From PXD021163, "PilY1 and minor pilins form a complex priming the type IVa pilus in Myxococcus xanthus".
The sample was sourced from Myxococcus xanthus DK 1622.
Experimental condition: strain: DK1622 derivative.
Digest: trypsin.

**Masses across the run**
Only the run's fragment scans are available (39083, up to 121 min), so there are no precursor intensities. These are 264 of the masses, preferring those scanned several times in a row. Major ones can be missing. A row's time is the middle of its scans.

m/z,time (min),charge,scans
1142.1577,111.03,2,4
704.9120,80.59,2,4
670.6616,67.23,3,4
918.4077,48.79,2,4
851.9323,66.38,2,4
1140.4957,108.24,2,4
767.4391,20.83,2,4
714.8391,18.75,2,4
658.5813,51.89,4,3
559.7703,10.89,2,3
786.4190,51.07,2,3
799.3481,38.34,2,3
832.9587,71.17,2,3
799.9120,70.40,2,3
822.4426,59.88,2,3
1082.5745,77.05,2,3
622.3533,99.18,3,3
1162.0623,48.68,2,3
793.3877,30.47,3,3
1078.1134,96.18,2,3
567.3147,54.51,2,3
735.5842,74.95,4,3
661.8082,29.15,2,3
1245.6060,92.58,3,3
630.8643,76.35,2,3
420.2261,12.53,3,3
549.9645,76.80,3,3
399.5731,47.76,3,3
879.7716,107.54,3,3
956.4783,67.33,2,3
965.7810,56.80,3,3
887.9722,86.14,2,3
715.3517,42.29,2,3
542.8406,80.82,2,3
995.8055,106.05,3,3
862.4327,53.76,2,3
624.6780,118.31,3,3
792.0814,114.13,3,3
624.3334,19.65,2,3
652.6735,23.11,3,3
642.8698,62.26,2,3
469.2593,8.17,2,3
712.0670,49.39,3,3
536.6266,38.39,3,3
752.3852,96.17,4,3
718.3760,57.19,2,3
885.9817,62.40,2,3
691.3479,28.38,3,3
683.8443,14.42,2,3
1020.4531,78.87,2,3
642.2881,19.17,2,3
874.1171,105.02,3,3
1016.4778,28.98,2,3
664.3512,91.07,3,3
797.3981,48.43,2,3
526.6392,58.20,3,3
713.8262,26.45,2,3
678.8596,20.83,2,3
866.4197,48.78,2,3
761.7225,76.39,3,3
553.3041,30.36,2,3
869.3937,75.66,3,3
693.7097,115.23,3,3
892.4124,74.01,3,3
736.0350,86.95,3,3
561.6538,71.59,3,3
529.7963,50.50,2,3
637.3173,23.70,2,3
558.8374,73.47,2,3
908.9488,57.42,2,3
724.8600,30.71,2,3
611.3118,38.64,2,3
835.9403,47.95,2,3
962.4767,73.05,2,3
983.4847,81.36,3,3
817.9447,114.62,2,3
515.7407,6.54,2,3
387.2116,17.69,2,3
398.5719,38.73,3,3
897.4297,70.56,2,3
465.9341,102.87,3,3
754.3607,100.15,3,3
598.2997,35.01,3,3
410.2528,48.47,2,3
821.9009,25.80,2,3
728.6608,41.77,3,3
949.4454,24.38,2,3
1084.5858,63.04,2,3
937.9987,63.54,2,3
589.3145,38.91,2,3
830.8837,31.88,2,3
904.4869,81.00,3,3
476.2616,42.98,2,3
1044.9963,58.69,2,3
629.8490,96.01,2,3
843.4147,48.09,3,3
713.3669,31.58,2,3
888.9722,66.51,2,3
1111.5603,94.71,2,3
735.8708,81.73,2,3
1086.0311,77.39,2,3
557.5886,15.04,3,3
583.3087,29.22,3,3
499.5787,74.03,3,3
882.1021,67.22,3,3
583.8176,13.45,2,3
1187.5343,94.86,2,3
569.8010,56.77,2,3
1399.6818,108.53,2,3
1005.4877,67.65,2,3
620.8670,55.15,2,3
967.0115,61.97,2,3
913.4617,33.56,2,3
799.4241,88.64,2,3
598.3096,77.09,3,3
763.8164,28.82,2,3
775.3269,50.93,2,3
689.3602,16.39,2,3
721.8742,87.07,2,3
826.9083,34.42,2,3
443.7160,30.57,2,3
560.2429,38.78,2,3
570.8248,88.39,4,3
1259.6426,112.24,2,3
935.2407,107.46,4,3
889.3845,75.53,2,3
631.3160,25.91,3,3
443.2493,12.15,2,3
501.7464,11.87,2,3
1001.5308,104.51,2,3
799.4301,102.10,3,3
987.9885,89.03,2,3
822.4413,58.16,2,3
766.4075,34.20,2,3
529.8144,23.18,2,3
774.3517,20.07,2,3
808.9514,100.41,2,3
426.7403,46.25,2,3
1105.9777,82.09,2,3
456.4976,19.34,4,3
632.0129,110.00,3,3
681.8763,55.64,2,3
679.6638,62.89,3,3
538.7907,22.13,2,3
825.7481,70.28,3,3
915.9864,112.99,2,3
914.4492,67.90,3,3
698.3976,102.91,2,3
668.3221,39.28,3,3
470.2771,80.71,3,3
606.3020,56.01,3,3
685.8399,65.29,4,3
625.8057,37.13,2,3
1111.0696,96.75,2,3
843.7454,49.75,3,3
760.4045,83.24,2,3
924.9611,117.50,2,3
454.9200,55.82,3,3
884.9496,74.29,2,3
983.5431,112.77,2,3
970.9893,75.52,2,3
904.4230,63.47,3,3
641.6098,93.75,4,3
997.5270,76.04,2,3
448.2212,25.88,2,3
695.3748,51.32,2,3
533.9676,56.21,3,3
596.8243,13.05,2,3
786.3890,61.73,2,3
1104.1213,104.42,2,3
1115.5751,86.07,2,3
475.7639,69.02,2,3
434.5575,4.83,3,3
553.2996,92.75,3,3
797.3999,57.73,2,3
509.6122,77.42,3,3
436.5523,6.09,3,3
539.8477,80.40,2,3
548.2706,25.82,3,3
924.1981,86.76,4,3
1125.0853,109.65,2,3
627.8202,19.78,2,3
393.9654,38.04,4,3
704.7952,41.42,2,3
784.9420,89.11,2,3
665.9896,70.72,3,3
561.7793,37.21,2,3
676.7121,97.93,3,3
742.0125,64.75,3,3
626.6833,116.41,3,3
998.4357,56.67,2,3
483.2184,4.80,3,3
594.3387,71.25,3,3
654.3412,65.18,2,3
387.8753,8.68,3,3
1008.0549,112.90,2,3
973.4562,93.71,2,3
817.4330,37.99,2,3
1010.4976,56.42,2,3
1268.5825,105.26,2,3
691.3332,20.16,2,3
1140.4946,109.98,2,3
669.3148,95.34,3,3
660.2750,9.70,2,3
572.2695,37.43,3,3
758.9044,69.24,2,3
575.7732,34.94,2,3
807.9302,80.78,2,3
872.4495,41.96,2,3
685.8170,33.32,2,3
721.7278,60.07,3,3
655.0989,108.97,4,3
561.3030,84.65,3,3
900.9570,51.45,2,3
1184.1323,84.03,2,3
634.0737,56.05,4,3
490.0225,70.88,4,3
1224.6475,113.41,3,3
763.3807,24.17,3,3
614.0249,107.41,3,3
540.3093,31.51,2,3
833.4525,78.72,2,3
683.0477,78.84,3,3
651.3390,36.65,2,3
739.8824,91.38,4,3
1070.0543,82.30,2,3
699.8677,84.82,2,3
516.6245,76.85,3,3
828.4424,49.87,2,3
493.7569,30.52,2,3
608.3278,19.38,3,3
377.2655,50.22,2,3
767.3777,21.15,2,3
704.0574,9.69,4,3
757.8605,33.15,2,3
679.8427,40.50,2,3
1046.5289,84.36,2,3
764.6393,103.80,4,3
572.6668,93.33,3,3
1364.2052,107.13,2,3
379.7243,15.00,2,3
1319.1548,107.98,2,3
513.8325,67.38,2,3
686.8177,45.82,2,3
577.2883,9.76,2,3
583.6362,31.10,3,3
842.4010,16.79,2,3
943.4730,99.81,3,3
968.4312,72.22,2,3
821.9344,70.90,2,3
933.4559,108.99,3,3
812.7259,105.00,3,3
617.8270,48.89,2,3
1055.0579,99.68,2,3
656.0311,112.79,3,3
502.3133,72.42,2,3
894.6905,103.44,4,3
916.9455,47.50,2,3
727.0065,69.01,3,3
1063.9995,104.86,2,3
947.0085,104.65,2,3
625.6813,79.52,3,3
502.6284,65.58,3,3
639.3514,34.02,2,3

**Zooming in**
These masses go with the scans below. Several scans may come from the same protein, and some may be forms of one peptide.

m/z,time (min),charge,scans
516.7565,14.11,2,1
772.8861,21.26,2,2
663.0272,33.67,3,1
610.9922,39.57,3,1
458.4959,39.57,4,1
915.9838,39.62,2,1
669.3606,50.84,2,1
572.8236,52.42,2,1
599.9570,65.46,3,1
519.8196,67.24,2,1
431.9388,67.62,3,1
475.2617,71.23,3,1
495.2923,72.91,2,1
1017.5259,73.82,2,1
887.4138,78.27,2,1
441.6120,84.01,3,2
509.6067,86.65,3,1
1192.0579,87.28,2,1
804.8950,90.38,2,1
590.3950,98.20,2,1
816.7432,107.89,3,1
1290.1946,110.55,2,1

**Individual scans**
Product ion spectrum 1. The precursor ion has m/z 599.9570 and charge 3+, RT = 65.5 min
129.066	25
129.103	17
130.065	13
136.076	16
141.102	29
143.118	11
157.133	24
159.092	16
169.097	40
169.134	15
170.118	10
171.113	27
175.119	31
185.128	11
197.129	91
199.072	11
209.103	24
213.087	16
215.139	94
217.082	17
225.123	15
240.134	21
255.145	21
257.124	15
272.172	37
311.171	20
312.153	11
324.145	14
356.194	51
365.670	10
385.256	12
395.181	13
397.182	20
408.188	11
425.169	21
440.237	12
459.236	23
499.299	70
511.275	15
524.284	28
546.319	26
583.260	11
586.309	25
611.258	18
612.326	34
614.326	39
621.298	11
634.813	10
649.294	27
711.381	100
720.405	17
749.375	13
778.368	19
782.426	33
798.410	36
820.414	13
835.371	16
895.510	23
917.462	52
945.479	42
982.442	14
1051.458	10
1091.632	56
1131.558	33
Fragment annotation: {"y1": 175.12, "y2": 272.17, "y3": 385.26, "y4": 499.30, "y5": 614.33, "y6": 711.38, "y6(2+)": 356.19, "y7": 798.41, "y8": 945.48, "y9": 1131.56, "y10(2+)": 634.81, "y13(2+)": 778.37, "y2-17": 255.15, "b2-18": 225.12, "b3-18": 312.15, "b6-18": 649.29, "b7-18": 835.37, "b8-18": 982.44, "a2": 215.14, "internal-SE-18": 199.07, "internal-AH": 209.10, "internal-PD": 213.09, "internal-SE": 217.08, "internal-HW": 324.15, "internal-AHW": 395.18, "imm(W)": 159.09}
Possible identities: {"EISEAHWFSPDNLPR": 0.99}
Protein: NAD-capped RNA hydrolase NudC (nudC, Q1DF24)
Another precursor seems to contribute: ALPAAANVPVIAVTAHAGR, charge 3, m/z 600.35; its peaks: b2 185.13, y4 440.24, y5 511.28, y6 612.33, y8 782.43, y9 895.51, y11 1091.63

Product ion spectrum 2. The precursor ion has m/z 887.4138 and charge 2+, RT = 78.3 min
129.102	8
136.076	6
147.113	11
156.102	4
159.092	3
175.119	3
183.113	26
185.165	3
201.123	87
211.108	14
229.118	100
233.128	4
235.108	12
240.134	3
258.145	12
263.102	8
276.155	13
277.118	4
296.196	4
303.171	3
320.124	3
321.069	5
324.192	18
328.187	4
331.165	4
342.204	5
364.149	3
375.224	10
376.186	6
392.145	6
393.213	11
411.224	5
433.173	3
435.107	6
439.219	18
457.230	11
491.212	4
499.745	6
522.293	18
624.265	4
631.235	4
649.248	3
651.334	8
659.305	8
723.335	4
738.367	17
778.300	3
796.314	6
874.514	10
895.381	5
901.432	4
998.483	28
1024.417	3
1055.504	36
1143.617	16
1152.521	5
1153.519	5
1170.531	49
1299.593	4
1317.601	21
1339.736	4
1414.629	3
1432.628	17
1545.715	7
Fragment annotation: nothing assigned
Possible identities: unknown

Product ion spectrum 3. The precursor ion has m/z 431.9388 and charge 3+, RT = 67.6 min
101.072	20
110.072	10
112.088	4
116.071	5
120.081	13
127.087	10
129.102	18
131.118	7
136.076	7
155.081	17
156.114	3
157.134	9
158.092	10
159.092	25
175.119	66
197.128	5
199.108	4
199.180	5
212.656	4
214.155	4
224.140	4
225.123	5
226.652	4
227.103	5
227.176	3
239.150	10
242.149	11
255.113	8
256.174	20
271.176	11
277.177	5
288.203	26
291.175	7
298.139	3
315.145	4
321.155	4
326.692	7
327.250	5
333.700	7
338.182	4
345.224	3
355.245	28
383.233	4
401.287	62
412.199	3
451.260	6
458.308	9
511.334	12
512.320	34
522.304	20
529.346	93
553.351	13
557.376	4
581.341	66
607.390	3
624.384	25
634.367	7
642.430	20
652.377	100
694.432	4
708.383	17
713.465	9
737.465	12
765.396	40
Fragment annotation: {"y1": 175.12, "y2": 288.20, "y3": 401.29, "y4": 529.35, "y5": 642.43, "y6": 713.47, "b2": 256.17, "b3": 355.25, "b4(2+)": 226.65, "b5": 581.34, "b5(2+)": 291.18, "b6": 652.38, "b6(2+)": 326.69, "b7(2+)": 383.23, "y1-17": 158.09, "y2-17": 271.18, "y4-18": 511.33, "y4-17": 512.32, "b2-17": 239.15, "b6-18": 634.37, "a3": 327.25, "a6": 624.38, "internal-VP": 197.13, "internal-PE-28": 199.11, "internal-LL-28": 199.18, "internal-LQ-28": 214.16, "internal-PE": 227.10, "internal-LL": 227.18, "internal-LQ": 242.15, "internal-PEA": 298.14, "imm(Q)": 101.07, "imm(R-17)": 112.09}
Possible identities: {"VRVPEALQLLR": 0.99}
Protein: ATP-dependent protease ATPase subunit HslU (hslU, Q1D801)

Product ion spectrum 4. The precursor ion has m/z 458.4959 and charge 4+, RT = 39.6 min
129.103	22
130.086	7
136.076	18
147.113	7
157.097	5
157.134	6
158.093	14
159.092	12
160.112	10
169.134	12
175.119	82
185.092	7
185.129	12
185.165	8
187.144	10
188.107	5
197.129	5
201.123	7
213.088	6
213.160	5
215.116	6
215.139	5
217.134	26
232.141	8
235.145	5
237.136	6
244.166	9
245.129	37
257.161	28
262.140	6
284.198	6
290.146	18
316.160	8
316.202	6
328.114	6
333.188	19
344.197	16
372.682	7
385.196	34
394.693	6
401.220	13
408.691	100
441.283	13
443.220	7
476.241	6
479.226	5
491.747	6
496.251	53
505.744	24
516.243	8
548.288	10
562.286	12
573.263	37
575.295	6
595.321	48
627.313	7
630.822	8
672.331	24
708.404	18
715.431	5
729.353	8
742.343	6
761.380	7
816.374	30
Fragment annotation: {"y1": 175.12, "y2": 232.14, "y3": 333.19, "y4": 496.25, "y5": 595.32, "y6": 708.40, "b2": 237.14, "b9": 816.37, "b9(2+)": 408.69, "b11(2+)": 505.74, "b12(2+)": 562.29, "y1-17": 158.09, "y2-17": 215.12, "y3-17": 316.16, "y4-17": 479.23, "internal-IV-28": 185.17, "internal-IV": 213.16, "imm(Y)": 136.08}
Possible identities: {"VHEAHGAGGPPLIVYTGR": 0.99}
Protein: histidine kinase (MXAN_0712, Q1DEE3)

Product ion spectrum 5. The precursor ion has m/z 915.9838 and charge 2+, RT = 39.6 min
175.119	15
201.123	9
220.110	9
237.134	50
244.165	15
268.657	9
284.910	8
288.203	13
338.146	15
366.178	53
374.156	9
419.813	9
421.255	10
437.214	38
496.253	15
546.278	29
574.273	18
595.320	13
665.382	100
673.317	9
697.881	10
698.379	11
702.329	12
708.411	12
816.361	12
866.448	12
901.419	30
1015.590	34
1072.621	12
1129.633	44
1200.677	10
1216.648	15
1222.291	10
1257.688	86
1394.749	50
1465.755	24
The same neutral mass as scan 4, in a different charge state and at about the same time. Shared peaks include that scan's b2, y1, y4, y5 and y6.
Fragment annotation: {"y1": 175.12, "y4": 496.25, "y5": 595.32, "y6": 708.41, "y9": 1015.59, "y10": 1072.62, "y11": 1129.63, "y12": 1200.68, "y13": 1257.69, "y14": 1394.75, "y14(2+)": 697.88, "y17(2+)": 866.45, "b2": 237.13, "b3": 366.18, "b4": 437.21, "b5": 574.27, "b7": 702.33, "a5": 546.28, "internal-HEA": 338.15, "y14(2+) M+1": 698.38}
Possible identities: {"VHEAHGAGGPPLIVYTGR": 0.99}
Protein: histidine kinase (MXAN_0712, Q1DEE3)

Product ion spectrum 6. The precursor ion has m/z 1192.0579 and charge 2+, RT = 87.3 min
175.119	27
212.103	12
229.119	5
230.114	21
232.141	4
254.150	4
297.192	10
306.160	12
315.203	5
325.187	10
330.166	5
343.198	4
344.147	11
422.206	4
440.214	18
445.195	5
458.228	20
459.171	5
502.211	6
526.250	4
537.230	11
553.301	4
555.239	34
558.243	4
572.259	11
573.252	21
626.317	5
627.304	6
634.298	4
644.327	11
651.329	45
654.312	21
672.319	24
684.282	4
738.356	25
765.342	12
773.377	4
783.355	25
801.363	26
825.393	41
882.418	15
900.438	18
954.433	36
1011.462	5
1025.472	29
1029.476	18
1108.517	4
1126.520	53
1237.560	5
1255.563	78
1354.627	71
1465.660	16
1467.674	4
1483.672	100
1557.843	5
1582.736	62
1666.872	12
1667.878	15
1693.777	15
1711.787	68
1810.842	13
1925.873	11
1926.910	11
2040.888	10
Fragment annotation: {"y1": 175.12, "y2": 306.16, "y5": 651.33, "y6": 738.36, "y7": 825.39, "y8": 954.43, "y9": 1025.47, "y10": 1126.52, "y11": 1255.56, "y12": 1354.63, "y13": 1483.67, "y14": 1582.74, "y15": 1711.79, "y16": 1810.84, "y17": 1925.87, "b3": 230.11, "b4": 343.20, "b5": 458.23, "b6": 573.25, "b7": 672.32, "b8": 801.36, "b9": 900.44, "b10": 1029.48, "y5-17": 634.30, "y10-18": 1108.52, "y11-18": 1237.56, "y13-18": 1465.66, "y15-18": 1693.78, "b3-18": 212.10, "b4-18": 325.19, "b5-18": 440.21, "b6-18": 555.24, "b7-18": 654.31, "b8-18": 783.36, "b9-18": 882.42, "b10-18": 1011.46, "a4": 315.20, "a7": 644.33, "internal-LD": 229.12, "internal-TLD": 330.17, "internal-LDD": 344.15, "internal-TLDD": 445.20, "internal-DDVE": 459.17}
Possible identities: {"AGTLDDVEVEVETAESSPTFMR": 0.99}
Protein: ATP-dependent protease ATPase subunit HslU (hslU, Q1D801)

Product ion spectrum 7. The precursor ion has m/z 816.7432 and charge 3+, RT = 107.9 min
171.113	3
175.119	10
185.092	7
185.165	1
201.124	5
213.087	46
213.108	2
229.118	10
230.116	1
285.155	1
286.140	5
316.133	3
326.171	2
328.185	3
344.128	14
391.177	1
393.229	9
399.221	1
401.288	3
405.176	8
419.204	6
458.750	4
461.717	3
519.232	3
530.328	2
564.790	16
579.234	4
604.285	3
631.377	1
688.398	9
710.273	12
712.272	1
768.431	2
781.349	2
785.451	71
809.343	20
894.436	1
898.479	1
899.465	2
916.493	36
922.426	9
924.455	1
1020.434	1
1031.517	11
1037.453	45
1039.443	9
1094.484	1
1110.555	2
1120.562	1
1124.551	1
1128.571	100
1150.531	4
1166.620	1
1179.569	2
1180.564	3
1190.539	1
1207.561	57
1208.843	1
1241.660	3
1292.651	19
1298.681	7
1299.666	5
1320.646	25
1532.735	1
Fragment annotation: {"y1": 175.12, "y3": 401.29, "y4": 530.33, "y5": 631.38, "y6": 688.40, "y7": 785.45, "y7(2+)": 393.23, "y8": 916.49, "y8(2+)": 458.75, "y9": 1031.52, "y10": 1128.57, "y10(2+)": 564.79, "y11": 1241.66, "y12": 1298.68, "b3": 419.20, "b4": 579.23, "b5": 710.27, "b6": 809.34, "b6(2+)": 405.18, "b7": 922.43, "b7(2+)": 461.72, "b8": 1037.45, "b8(2+)": 519.23, "b9": 1150.53, "b10": 1207.56, "b10(2+)": 604.29, "b11": 1320.65, "b13": 1532.74, "y7-17": 768.43, "y8-18": 898.48, "y8-17": 899.47, "y10-18": 1110.56, "b8-17": 1020.43, "b10-17": 1190.54, "a6": 781.35, "a7": 894.44, "a10": 1179.57, "a11": 1292.65, "internal-LG": 171.11, "internal-PD-28": 185.09, "internal-LD-28": 201.12, "internal-PD": 213.09, "internal-LD": 229.12, "internal-DLG": 286.14, "internal-LPD": 326.17, "internal-VLD": 328.19, "internal-PDM": 344.13, "internal-LDLG": 399.22, "a10 M+1": 1180.56}
Possible identities: {"RFDC(+57.02)MVLDLGLPDMPGTELIR": 0.99}
Protein: histidine kinase (MXAN_0712, Q1DEE3)

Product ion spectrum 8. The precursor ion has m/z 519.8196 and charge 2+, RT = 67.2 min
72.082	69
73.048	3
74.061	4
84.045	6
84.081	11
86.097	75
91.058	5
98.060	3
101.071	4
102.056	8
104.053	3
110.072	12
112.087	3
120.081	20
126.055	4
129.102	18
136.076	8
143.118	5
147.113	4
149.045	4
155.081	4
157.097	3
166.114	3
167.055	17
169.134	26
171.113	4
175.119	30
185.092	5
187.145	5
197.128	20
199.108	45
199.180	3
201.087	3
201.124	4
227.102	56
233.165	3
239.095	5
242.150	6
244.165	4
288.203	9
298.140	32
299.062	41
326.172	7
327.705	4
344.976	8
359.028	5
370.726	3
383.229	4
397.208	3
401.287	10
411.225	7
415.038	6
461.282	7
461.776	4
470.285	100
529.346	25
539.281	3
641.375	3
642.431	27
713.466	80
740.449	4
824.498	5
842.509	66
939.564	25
Relative to scan 3, this peptide measures about 255.17 Da lighter. Shared peaks include that scan's y1, y2, y3, y4, y5 and y6. Moved by the same mass: that scan's b5 to 326.17 (b3 here), b6 to 397.21 (b4 here).
Fragment annotation: {"y1": 175.12, "y2": 288.20, "y3": 401.29, "y4": 529.35, "y5": 642.43, "y6": 713.47, "y7": 842.51, "y8": 939.56, "y8(2+)": 470.29, "b2": 197.13, "b3": 326.17, "b4": 397.21, "y7-18": 824.50, "y8-18(2+)": 461.28, "y8-17(2+)": 461.78, "a2": 169.13, "internal-PE-28": 199.11, "internal-EA": 201.09, "internal-PE": 227.10, "internal-LQ": 242.15, "internal-PEA": 298.14, "internal-PEAL": 411.23, "internal-PEALQ": 539.28, "imm(V)": 72.08, "imm(E-18)": 84.05, "imm(L/I)": 86.10, "imm(Q)": 101.07, "imm(E)": 102.06, "imm(R-17)": 112.09}
Possible identities: {"VPEALQLLR": 0.99}
Protein: ATP-dependent protease ATPase subunit HslU (hslU, Q1D801)

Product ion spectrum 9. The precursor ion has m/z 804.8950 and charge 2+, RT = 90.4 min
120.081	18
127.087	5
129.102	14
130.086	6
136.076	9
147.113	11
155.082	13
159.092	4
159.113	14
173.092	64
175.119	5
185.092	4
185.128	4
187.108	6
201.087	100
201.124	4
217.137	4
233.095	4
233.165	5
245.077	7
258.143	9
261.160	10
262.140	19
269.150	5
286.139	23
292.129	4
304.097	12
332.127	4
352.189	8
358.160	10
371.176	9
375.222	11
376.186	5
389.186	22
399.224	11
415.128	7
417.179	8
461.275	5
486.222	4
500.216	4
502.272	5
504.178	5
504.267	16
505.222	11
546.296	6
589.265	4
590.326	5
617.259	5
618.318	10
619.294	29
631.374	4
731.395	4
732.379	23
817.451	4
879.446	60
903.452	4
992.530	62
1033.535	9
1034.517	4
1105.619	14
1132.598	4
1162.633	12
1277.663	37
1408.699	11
Fragment annotation: {"y1": 147.11, "y2": 262.14, "y3": 375.22, "y4": 504.27, "y5": 619.29, "y6": 732.38, "y7": 879.45, "y8": 992.53, "y9": 1105.62, "y10": 1162.63, "y11": 1277.66, "y12": 1408.70, "b2": 201.09, "b3": 332.13, "b5": 504.18, "b6": 617.26, "y1-18": 129.10, "y1-17": 130.09, "a2": 173.09, "a6": 589.27, "internal-IF-28": 233.17, "internal-DE": 245.08, "internal-IF": 261.16, "internal-N(+0.98)GI": 286.14, "internal-MN(+0.98)G": 304.10, "internal-IDE": 358.16, "internal-FID": 376.19, "internal-N(+0.98)GII": 399.22, "internal-MN(+0.98)GI": 417.18, "imm(F)": 120.08}
Possible identities: {"AEMN(+0.98)GIIFIDEIDK": 0.99}
Protein: ATP-dependent protease ATPase subunit HslU (hslU, Q1D801)

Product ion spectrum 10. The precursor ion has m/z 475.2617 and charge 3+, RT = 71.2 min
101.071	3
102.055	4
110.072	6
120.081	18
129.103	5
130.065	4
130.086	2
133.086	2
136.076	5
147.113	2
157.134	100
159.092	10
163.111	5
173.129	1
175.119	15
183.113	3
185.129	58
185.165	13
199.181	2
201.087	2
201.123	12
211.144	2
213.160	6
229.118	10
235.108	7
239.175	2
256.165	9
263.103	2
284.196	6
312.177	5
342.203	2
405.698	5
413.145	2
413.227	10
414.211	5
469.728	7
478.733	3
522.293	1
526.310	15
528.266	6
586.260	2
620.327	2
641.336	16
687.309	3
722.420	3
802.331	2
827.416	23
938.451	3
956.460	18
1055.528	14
Fragment annotation: {"y1": 175.12, "y2": 312.18, "y3": 413.23, "y4": 526.31, "y5": 641.34, "y6": 827.42, "y6(2+)": 414.21, "y7": 956.46, "y7(2+)": 478.73, "y8": 1055.53, "y8(2+)": 528.27, "y10(2+)": 620.33, "b2": 185.13, "b3": 256.17, "y6-17(2+)": 405.70, "y7-18": 938.45, "y7-18(2+)": 469.73, "a2": 157.13, "internal-IV-28": 185.17, "internal-VE-28": 201.12, "internal-IV": 213.16, "internal-VE": 229.12, "internal-AIV": 284.20, "internal-IVE": 342.20, "imm(E)": 102.06, "imm(H)": 110.07, "imm(W)": 159.09}
Possible identities: {"ALAIVEWDLTHR": 0.99}
Protein: NAD-capped RNA hydrolase NudC (nudC, Q1DF24)

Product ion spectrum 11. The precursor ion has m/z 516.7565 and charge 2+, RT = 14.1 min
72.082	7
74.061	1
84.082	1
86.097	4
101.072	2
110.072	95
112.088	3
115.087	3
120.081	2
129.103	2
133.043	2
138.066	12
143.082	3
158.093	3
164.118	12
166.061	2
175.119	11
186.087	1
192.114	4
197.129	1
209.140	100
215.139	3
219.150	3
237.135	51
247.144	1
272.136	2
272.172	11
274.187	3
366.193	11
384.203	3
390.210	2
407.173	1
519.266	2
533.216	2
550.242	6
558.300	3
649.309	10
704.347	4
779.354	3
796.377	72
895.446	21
Fragment annotation: {"y1": 175.12, "y3": 390.21, "y4": 550.24, "y5": 649.31, "y6": 796.38, "y7": 895.45, "b2": 237.14, "b3": 384.20, "y1-17": 158.09, "y2-17": 272.14, "y4-17": 533.22, "y6-17": 779.35, "b3-18": 366.19, "a2": 209.14, "internal-VF-28": 219.15, "internal-VF": 247.14, "internal-FVC(+57.02)": 407.17, "imm(V)": 72.08, "imm(T)": 74.06, "imm(H)": 110.07, "imm(R-17)": 112.09, "imm(F)": 120.08, "imm(C(cam))": 133.04}
Possible identities: {"HVFVC(+57.02)TNR": 0.99}
Protein: Ferredoxin, 2Fe-2S (MXAN_2926, Q1D886)

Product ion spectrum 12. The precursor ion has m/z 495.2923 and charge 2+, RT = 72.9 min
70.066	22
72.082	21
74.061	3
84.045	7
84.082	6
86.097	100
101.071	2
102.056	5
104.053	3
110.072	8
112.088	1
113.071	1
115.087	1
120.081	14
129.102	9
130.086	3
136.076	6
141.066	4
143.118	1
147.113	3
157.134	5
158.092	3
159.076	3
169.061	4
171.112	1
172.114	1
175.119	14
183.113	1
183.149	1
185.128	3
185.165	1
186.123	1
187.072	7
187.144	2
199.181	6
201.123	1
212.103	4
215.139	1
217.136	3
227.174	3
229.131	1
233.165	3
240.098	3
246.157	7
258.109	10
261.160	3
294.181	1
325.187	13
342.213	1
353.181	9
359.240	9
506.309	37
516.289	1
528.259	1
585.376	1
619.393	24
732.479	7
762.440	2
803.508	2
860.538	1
Fragment annotation: {"y1": 175.12, "y2": 246.16, "y3": 359.24, "y4": 506.31, "y5": 619.39, "y6": 732.48, "y7": 803.51, "y8": 860.54, "b2": 187.07, "b3": 258.11, "y1-17": 158.09, "y2-17": 229.13, "y3-17": 342.21, "b2-18": 169.06, "b3-18": 240.10, "b4-18": 353.18, "a1": 102.06, "a2": 159.08, "internal-AL-28": 157.13, "internal-AL": 185.13, "internal-LL-28": 199.18, "internal-LL": 227.17, "internal-LF-28": 233.17, "internal-LF": 261.16, "imm(E-18)": 84.05, "imm(L/I)": 86.10, "imm(R-17)": 112.09, "imm(F)": 120.08}
Possible identities: {"EGALLFLAR": 0.99}
Protein: NAD-capped RNA hydrolase NudC (nudC, Q1DF24)

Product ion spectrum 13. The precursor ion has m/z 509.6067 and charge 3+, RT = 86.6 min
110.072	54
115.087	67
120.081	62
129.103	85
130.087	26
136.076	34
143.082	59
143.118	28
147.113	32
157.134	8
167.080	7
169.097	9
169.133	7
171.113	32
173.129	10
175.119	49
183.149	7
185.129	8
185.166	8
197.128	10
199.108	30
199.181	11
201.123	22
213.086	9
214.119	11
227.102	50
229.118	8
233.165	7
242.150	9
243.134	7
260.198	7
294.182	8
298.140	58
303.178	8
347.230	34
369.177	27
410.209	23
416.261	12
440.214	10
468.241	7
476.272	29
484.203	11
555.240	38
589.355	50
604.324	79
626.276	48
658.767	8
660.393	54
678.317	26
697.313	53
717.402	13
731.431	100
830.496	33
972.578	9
Fragment annotation: {"y1": 147.11, "y2": 260.20, "y3": 347.23, "y4": 476.27, "y5": 589.36, "y6": 660.39, "y7": 731.43, "y8": 830.50, "y10": 972.58, "b2": 143.08, "b3": 214.12, "b6": 555.24, "b7": 626.28, "b8": 697.31, "y1-18": 129.10, "y1-17": 130.09, "a2": 115.09, "internal-AV-28": 143.12, "internal-AL-28": 157.13, "internal-AV": 171.11, "internal-SL-28": 173.13, "internal-AL": 185.13, "internal-PE-28": 199.11, "internal-SL": 201.12, "internal-DP": 213.09, "internal-PE": 227.10, "internal-AAV": 242.15, "internal-LE": 243.13, "internal-PEA": 298.14, "internal-PEAA": 369.18}
Possible identities: {"AAADPEAAVAALESLK": 0.99}
Protein: histidine kinase (MXAN_0712, Q1DEE3)

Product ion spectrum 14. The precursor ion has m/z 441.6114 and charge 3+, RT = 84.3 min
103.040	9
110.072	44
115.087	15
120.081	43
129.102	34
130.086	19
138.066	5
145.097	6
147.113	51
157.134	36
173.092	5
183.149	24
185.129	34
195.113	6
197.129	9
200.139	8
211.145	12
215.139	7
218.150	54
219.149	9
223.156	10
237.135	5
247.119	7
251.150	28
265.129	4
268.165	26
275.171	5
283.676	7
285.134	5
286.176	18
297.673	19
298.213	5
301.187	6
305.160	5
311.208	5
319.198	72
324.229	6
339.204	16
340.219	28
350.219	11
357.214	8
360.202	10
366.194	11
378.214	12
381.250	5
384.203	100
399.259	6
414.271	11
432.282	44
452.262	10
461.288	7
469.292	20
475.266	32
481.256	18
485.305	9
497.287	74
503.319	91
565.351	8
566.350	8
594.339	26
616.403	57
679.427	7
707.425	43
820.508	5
Fragment annotation: {"y1": 147.11, "y2": 218.15, "y3": 319.20, "y4": 432.28, "y5": 503.32, "y6": 616.40, "b3": 384.20, "b4": 497.29, "b5": 594.34, "b5(2+)": 297.67, "b6": 707.43, "b7": 820.51, "y1-18": 129.10, "y1-17": 130.09, "y2-18": 200.14, "y3-18": 301.19, "y4-18": 414.27, "y5-18": 485.31, "b3-18": 366.19, "a2": 219.15, "a4": 469.29, "a6": 679.43, "internal-TA-28": 145.10, "internal-LA-28": 157.13, "internal-TA": 173.09, "internal-LP-28": 183.15, "internal-LA": 185.13, "internal-LT-18": 197.13, "internal-LP": 211.15, "internal-LT": 215.14, "internal-HL-28": 223.16, "internal-VH": 237.14, "internal-HL": 251.15, "internal-ALT-18": 268.17, "internal-ALT": 286.18, "internal-ILA": 298.21, "internal-LPI": 324.23, "internal-VHL": 350.22, "internal-ALTA": 357.21, "internal-LALT": 399.26, "internal-HLPI": 461.29, "imm(H)": 110.07, "imm(F)": 120.08}
Possible identities: {"FVHLPILALTAK": 0.99}
Protein: histidine kinase (MXAN_0712, Q1DEE3)

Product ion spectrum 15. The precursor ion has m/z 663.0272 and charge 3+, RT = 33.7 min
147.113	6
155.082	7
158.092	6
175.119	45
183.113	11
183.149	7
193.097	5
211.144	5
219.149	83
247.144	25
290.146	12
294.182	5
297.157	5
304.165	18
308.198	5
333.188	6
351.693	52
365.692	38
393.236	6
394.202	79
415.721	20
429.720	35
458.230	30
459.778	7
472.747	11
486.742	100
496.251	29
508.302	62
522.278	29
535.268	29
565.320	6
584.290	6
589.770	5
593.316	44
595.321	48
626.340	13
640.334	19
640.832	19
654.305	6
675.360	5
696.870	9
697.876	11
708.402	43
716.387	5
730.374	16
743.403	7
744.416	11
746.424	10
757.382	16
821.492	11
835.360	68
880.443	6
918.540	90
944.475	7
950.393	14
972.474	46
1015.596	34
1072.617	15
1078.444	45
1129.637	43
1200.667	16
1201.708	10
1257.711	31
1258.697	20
Compared with scan 4, this peptide measures about 156.11 Da heavier. Recurring here: scan 4's y1, y3, y4, y5 and y6. Moved by the same mass, divided by the ion's charge: scan 4's b2 to 393.24 (b3 here), b9 to 972.47 (b10 here), b9(2+) to 486.74 (b10(2+) here), b12(2+) to 640.33 (b13(2+) here).
Fragment annotation: {"y1": 175.12, "y3": 333.19, "y4": 496.25, "y5": 595.32, "y6": 708.40, "y7": 821.49, "y8": 918.54, "y8(2+)": 459.78, "y9": 1015.60, "y9(2+)": 508.30, "y10": 1072.62, "y11": 1129.64, "y11(2+)": 565.32, "y12": 1200.67, "y14(2+)": 697.88, "b3": 393.24, "b4": 522.28, "b5": 593.32, "b5(2+)": 297.16, "b6": 730.37, "b6(2+)": 365.69, "b7(2+)": 394.20, "b8(2+)": 429.72, "b9(2+)": 458.23, "b10": 972.47, "b10(2+)": 486.74, "b11(2+)": 535.27, "b13(2+)": 640.33, "y1-17": 158.09, "a10": 944.48, "internal-GP": 155.08, "internal-PL-28": 183.15, "internal-PL": 211.14, "internal-PPL": 308.20, "b13(2+) M+1": 640.83}
Possible identities: {"RVHEAHGAGGPPLIVYTGR": 0.99}
Protein: histidine kinase (MXAN_0712, Q1DEE3)
Another precursor seems to contribute: FVGADPMTSEDR, charge 2, m/z 662.79; its peaks: b2 247.14, y2 290.15, b3 304.17, y7 835.36, y8 950.39, y10 1078.44

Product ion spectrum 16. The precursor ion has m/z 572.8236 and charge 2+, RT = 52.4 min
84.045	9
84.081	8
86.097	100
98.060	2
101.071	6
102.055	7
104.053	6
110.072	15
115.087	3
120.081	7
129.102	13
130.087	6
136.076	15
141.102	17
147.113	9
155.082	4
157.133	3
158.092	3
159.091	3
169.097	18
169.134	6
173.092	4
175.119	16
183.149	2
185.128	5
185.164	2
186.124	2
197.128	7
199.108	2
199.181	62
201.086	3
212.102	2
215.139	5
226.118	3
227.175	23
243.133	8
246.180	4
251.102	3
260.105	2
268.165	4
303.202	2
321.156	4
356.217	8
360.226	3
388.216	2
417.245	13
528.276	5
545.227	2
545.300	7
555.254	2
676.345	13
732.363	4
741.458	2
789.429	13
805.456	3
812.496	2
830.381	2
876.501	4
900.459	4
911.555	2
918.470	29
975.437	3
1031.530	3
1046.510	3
Fragment annotation: {"y1": 147.11, "y2": 246.18, "y3": 303.20, "y4": 360.23, "y5": 417.25, "y6": 545.30, "y7": 676.35, "y8": 789.43, "y9": 918.47, "b2": 227.18, "b3": 356.22, "y1-18": 129.10, "y1-17": 130.09, "y6-17": 528.28, "y9-18": 900.46, "a2": 199.18, "internal-IE-28": 215.14, "internal-IE": 243.13, "internal-MQ": 260.11, "imm(E-18)": 84.05, "imm(K-17)": 84.08, "imm(L/I)": 86.10, "imm(Q)": 101.07, "imm(E)": 102.06, "imm(M)": 104.05}
Possible identities: {"LIELMQGGGVK": 0.99}
Protein: ATP-dependent protease ATPase subunit HslU (hslU, Q1D801)

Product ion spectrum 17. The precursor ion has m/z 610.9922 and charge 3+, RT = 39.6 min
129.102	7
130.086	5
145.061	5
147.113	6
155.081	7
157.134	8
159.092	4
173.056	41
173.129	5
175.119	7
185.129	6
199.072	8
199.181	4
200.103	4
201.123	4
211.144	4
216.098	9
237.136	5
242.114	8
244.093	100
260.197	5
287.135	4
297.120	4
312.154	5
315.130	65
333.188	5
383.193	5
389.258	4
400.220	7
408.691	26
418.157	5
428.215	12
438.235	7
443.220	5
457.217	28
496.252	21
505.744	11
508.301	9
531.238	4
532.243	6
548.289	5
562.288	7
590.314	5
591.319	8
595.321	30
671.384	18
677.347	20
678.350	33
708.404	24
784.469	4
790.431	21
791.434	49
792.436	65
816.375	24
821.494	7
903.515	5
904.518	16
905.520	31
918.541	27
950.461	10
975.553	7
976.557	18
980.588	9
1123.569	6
Same neutral mass as scan 4, at another charge and at about the same time. Recurring here: scan 4's b9(2+), b11(2+), b12(2+), y1, y3, y4, y5 and y6.
Fragment annotation: {"y1": 175.12, "y3": 333.19, "y4": 496.25, "y5": 595.32, "y6": 708.40, "y7": 821.49, "y8": 918.54, "y9(2+)": 508.30, "b2": 237.14, "b9": 816.38, "b9(2+)": 408.69, "b10(2+)": 457.22, "b11(2+)": 505.74, "b12": 1123.57, "b12(2+)": 562.29}
Possible identities: {"VHEAHGAGGPPLIVYTGR": 0.99}
Protein: histidine kinase (MXAN_0712, Q1DEE3)

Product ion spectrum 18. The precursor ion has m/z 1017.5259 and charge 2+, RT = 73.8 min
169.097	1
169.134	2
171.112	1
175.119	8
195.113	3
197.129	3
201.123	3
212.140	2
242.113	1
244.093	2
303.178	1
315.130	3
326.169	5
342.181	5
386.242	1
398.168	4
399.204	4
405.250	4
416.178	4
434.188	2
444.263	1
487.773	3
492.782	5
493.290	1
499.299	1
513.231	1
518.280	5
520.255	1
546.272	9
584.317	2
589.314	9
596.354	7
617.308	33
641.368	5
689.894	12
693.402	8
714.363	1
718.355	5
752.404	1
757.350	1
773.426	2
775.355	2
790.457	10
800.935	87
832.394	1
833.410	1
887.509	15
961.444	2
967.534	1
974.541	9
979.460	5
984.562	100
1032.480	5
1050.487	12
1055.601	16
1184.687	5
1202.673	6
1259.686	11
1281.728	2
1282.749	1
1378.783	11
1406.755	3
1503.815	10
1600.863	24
Fragment annotation: {"y1": 175.12, "y2": 303.18, "y4": 499.30, "y5": 596.35, "y6": 693.40, "y7": 790.46, "y8": 887.51, "y9": 984.56, "y10": 1055.60, "y11": 1202.67, "y12": 1259.69, "y13": 1406.76, "y14": 1503.82, "y14(2+)": 752.40, "y15": 1600.86, "y15(2+)": 800.94, "b5": 434.19, "b8": 775.36, "b10": 979.46, "b11": 1050.49, "y7-17": 773.43, "y9-17": 967.53, "b3-18": 244.09, "b4-18": 315.13, "b5-18": 416.18, "b6-18": 513.23, "b8-18": 757.35, "b10-18": 961.44, "b11-18": 1032.48, "internal-AP": 169.10, "internal-PV-28": 169.13, "internal-PP": 195.11, "internal-PV": 197.13, "internal-PPF": 342.18, "internal-PPFG": 399.20, "internal-PFGFA": 520.26, "internal-PPFGF": 546.27, "internal-PPFGFA": 617.31}
Possible identities: {"SSSATPPFGFAPPPPPPVQR": 0.99}
Protein: ATP-dependent protease ATPase subunit HslU (hslU, Q1D801)

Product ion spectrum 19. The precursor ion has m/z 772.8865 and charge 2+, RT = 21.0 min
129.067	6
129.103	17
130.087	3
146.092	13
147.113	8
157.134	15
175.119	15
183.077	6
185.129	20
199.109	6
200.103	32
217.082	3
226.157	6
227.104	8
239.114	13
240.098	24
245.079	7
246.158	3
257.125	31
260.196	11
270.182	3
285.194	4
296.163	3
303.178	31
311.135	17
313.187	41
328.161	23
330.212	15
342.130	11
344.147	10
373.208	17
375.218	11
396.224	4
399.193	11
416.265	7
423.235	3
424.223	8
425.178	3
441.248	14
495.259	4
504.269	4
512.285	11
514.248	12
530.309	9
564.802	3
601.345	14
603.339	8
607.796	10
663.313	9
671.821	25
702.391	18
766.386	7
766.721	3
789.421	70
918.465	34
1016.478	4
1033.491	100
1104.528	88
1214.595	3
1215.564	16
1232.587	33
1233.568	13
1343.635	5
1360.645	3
Fragment annotation: {"y1": 175.12, "y2": 246.16, "y3": 303.18, "y4": 416.27, "y5": 530.31, "y6": 601.35, "y7": 702.39, "y8": 789.42, "y9": 918.47, "y10": 1033.49, "y11": 1104.53, "y12": 1232.59, "y13": 1360.65, "b2": 185.13, "b3": 313.19, "b4": 441.25, "b5": 512.29, "y12-17": 1215.56, "y12-18(2+)": 607.80, "y13-18(2+)": 671.82, "b3-17": 296.16, "b4-18": 423.24, "b4-17": 424.22, "b5-17": 495.26, "a2": 157.13, "a3": 285.19, "internal-GA": 129.07, "internal-AQ": 200.10, "internal-ES": 217.08, "internal-N(+0.98)E": 245.08, "internal-QQ": 257.13, "internal-AQQ": 328.16}
Possible identities: {"IAQQAN(+0.98)ESTANIGAR": 0.99}
Protein: ATP-dependent protease ATPase subunit HslU (hslU, Q1D801)

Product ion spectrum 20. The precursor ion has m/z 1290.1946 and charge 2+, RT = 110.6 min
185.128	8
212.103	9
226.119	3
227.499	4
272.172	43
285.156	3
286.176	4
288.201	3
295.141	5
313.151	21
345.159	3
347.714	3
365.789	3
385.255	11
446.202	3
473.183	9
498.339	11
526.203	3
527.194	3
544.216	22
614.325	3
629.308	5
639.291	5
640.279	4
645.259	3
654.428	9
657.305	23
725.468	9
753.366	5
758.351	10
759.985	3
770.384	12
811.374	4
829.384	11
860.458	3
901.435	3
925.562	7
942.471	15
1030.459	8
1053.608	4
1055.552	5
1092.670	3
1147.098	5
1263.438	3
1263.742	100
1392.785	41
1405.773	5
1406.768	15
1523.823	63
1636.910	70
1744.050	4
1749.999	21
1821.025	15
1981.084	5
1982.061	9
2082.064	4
Fragment annotation: nothing assigned
Possible identities: unidentified

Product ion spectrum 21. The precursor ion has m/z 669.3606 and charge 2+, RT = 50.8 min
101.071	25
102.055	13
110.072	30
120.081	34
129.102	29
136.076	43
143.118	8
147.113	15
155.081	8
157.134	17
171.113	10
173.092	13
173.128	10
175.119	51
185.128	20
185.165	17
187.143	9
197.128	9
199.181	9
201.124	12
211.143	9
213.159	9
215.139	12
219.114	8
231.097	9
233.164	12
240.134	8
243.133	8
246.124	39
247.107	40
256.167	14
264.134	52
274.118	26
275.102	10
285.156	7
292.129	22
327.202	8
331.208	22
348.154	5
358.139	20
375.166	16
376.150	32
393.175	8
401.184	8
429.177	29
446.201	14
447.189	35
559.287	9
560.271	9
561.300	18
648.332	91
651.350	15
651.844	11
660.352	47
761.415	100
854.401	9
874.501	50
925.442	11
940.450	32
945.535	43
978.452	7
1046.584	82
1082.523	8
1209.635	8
Fragment annotation: {"y1": 175.12, "y3": 331.21, "y5": 561.30, "y6": 648.33, "y7": 761.42, "y8": 874.50, "y9": 945.54, "y10": 1046.58, "b2": 292.13, "b3": 393.18, "b2-18": 274.12, "b2-17": 275.10, "b3-18": 375.17, "b3-17": 376.15, "b4-18": 446.20, "b4-17": 447.19, "b5-18": 559.29, "b5-17": 560.27, "a1": 101.07, "a2": 264.13, "parent-18(2+)": 660.35, "internal-TA-18": 155.08, "internal-TA": 173.09, "internal-LS-28": 173.13, "internal-LS": 201.12, "internal-TE": 231.10, "imm(E)": 102.06, "imm(Y)": 136.08}
Possible identities: {"QYTALLSTEGVR": 0.90}
Protein: ATP-dependent protease ATPase subunit HslU (hslU, Q1D801)
Another precursor seems to contribute: ALAAAPTAGYFER, charge 2, m/z 669.35; its peaks: b2 185.13, b3 256.17, b4 327.20, y8 940.45, y10 1082.52

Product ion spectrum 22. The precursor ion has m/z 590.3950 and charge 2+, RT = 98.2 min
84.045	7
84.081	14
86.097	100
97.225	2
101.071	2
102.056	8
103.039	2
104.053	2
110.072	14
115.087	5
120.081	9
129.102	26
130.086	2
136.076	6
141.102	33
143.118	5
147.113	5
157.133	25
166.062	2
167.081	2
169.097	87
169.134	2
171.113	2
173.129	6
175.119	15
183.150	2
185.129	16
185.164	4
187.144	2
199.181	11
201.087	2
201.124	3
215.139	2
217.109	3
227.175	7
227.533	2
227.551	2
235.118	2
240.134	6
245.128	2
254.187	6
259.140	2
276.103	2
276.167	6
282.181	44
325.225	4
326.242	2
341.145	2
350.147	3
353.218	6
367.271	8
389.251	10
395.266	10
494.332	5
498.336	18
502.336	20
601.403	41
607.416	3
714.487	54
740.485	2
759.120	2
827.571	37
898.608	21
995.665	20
Fragment annotation: {"y1": 175.12, "y2": 276.17, "y3": 389.25, "y4": 502.34, "y5": 601.40, "y6": 714.49, "y7": 827.57, "y8": 898.61, "y9": 995.67, "y9(2+)": 498.34, "b2": 185.13, "b3": 282.18, "b4": 353.22, "y2-17": 259.14, "a2": 157.13, "a3": 254.19, "a4": 325.23, "internal-AP-28": 141.10, "internal-AP": 169.10, "internal-IT-28": 187.14, "internal-II-28": 199.18, "internal-IT": 215.14, "internal-II": 227.18, "internal-APA": 240.13, "internal-IIV": 326.24, "internal-PAII": 395.27, "internal-PAIIV": 494.33, "internal-PAIIVL": 607.42, "imm(L/I)": 86.10}
Possible identities: {"IAPAIIVLITR": 0.50, "LAPAIIVLITR": 0.50}
Protein: NAD-capped RNA hydrolase NudC (nudC, Q1DF24)

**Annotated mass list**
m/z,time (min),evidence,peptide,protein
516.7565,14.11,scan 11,HVFVC(+57.02)TNR,"Ferredoxin, 2Fe-2S (Q1D886)"
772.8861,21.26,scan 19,IAQQAN(+0.98)ESTANIGAR,hslU
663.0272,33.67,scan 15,RVHEAHGAGGPPLIVYTGR,histidine kinase (Q1DEE3)
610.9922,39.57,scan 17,VHEAHGAGGPPLIVYTGR,histidine kinase (Q1DEE3)
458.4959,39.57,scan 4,VHEAHGAGGPPLIVYTGR,histidine kinase (Q1DEE3)
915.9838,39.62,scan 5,VHEAHGAGGPPLIVYTGR,histidine kinase (Q1DEE3)
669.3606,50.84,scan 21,QYTALLSTEGVR,hslU
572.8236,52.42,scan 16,LIELMQGGGVK,hslU
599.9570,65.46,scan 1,EISEAHWFSPDNLPR,nudC
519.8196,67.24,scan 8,VPEALQLLR,hslU
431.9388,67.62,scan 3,VRVPEALQLLR,hslU
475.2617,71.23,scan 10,ALAIVEWDLTHR,nudC
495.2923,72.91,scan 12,EGALLFLAR,nudC
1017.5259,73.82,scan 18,SSSATPPFGFAPPPPPPVQR,hslU
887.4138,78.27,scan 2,unknown,-
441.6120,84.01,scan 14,FVHLPILALTAK,histidine kinase (Q1DEE3)
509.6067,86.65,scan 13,AAADPEAAVAALESLK,histidine kinase (Q1DEE3)
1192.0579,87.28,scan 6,AGTLDDVEVEVETAESSPTFMR,hslU
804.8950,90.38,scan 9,AEMN(+0.98)GIIFIDEIDK,hslU
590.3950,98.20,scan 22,IAPAIIVLITR (I or L uncertain),nudC
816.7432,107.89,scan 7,RFDC(+57.02)MVLDLGLPDMPGTELIR,histidine kinase (Q1DEE3)
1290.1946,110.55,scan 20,unknown,-

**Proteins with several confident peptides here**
- Scans 1, 10, 12 and 22: 4 peptides of NAD-capped RNA hydrolase NudC (nudC, Q1DF24). These scans cover residues 19-27, 104-115, 146-156 and 238-252 of its 277 residues.
- Scans 3, 6, 8, 9, 16, 18, 19 and 21: 8 peptides of ATP-dependent protease ATPase subunit HslU (hslU, Q1D801). These scans cover residues 131-161, 176-197, 229-239, 260-273, 370-381 and 395-409 of its 459 residues.
- Scans 4, 5, 7, 13, 14, 15 and 17: 5 peptides of histidine kinase (MXAN_0712, Q1DEE3). These scans cover residues 1663-1678, 1729-1768 and 1904-1915 of its 1967 residues.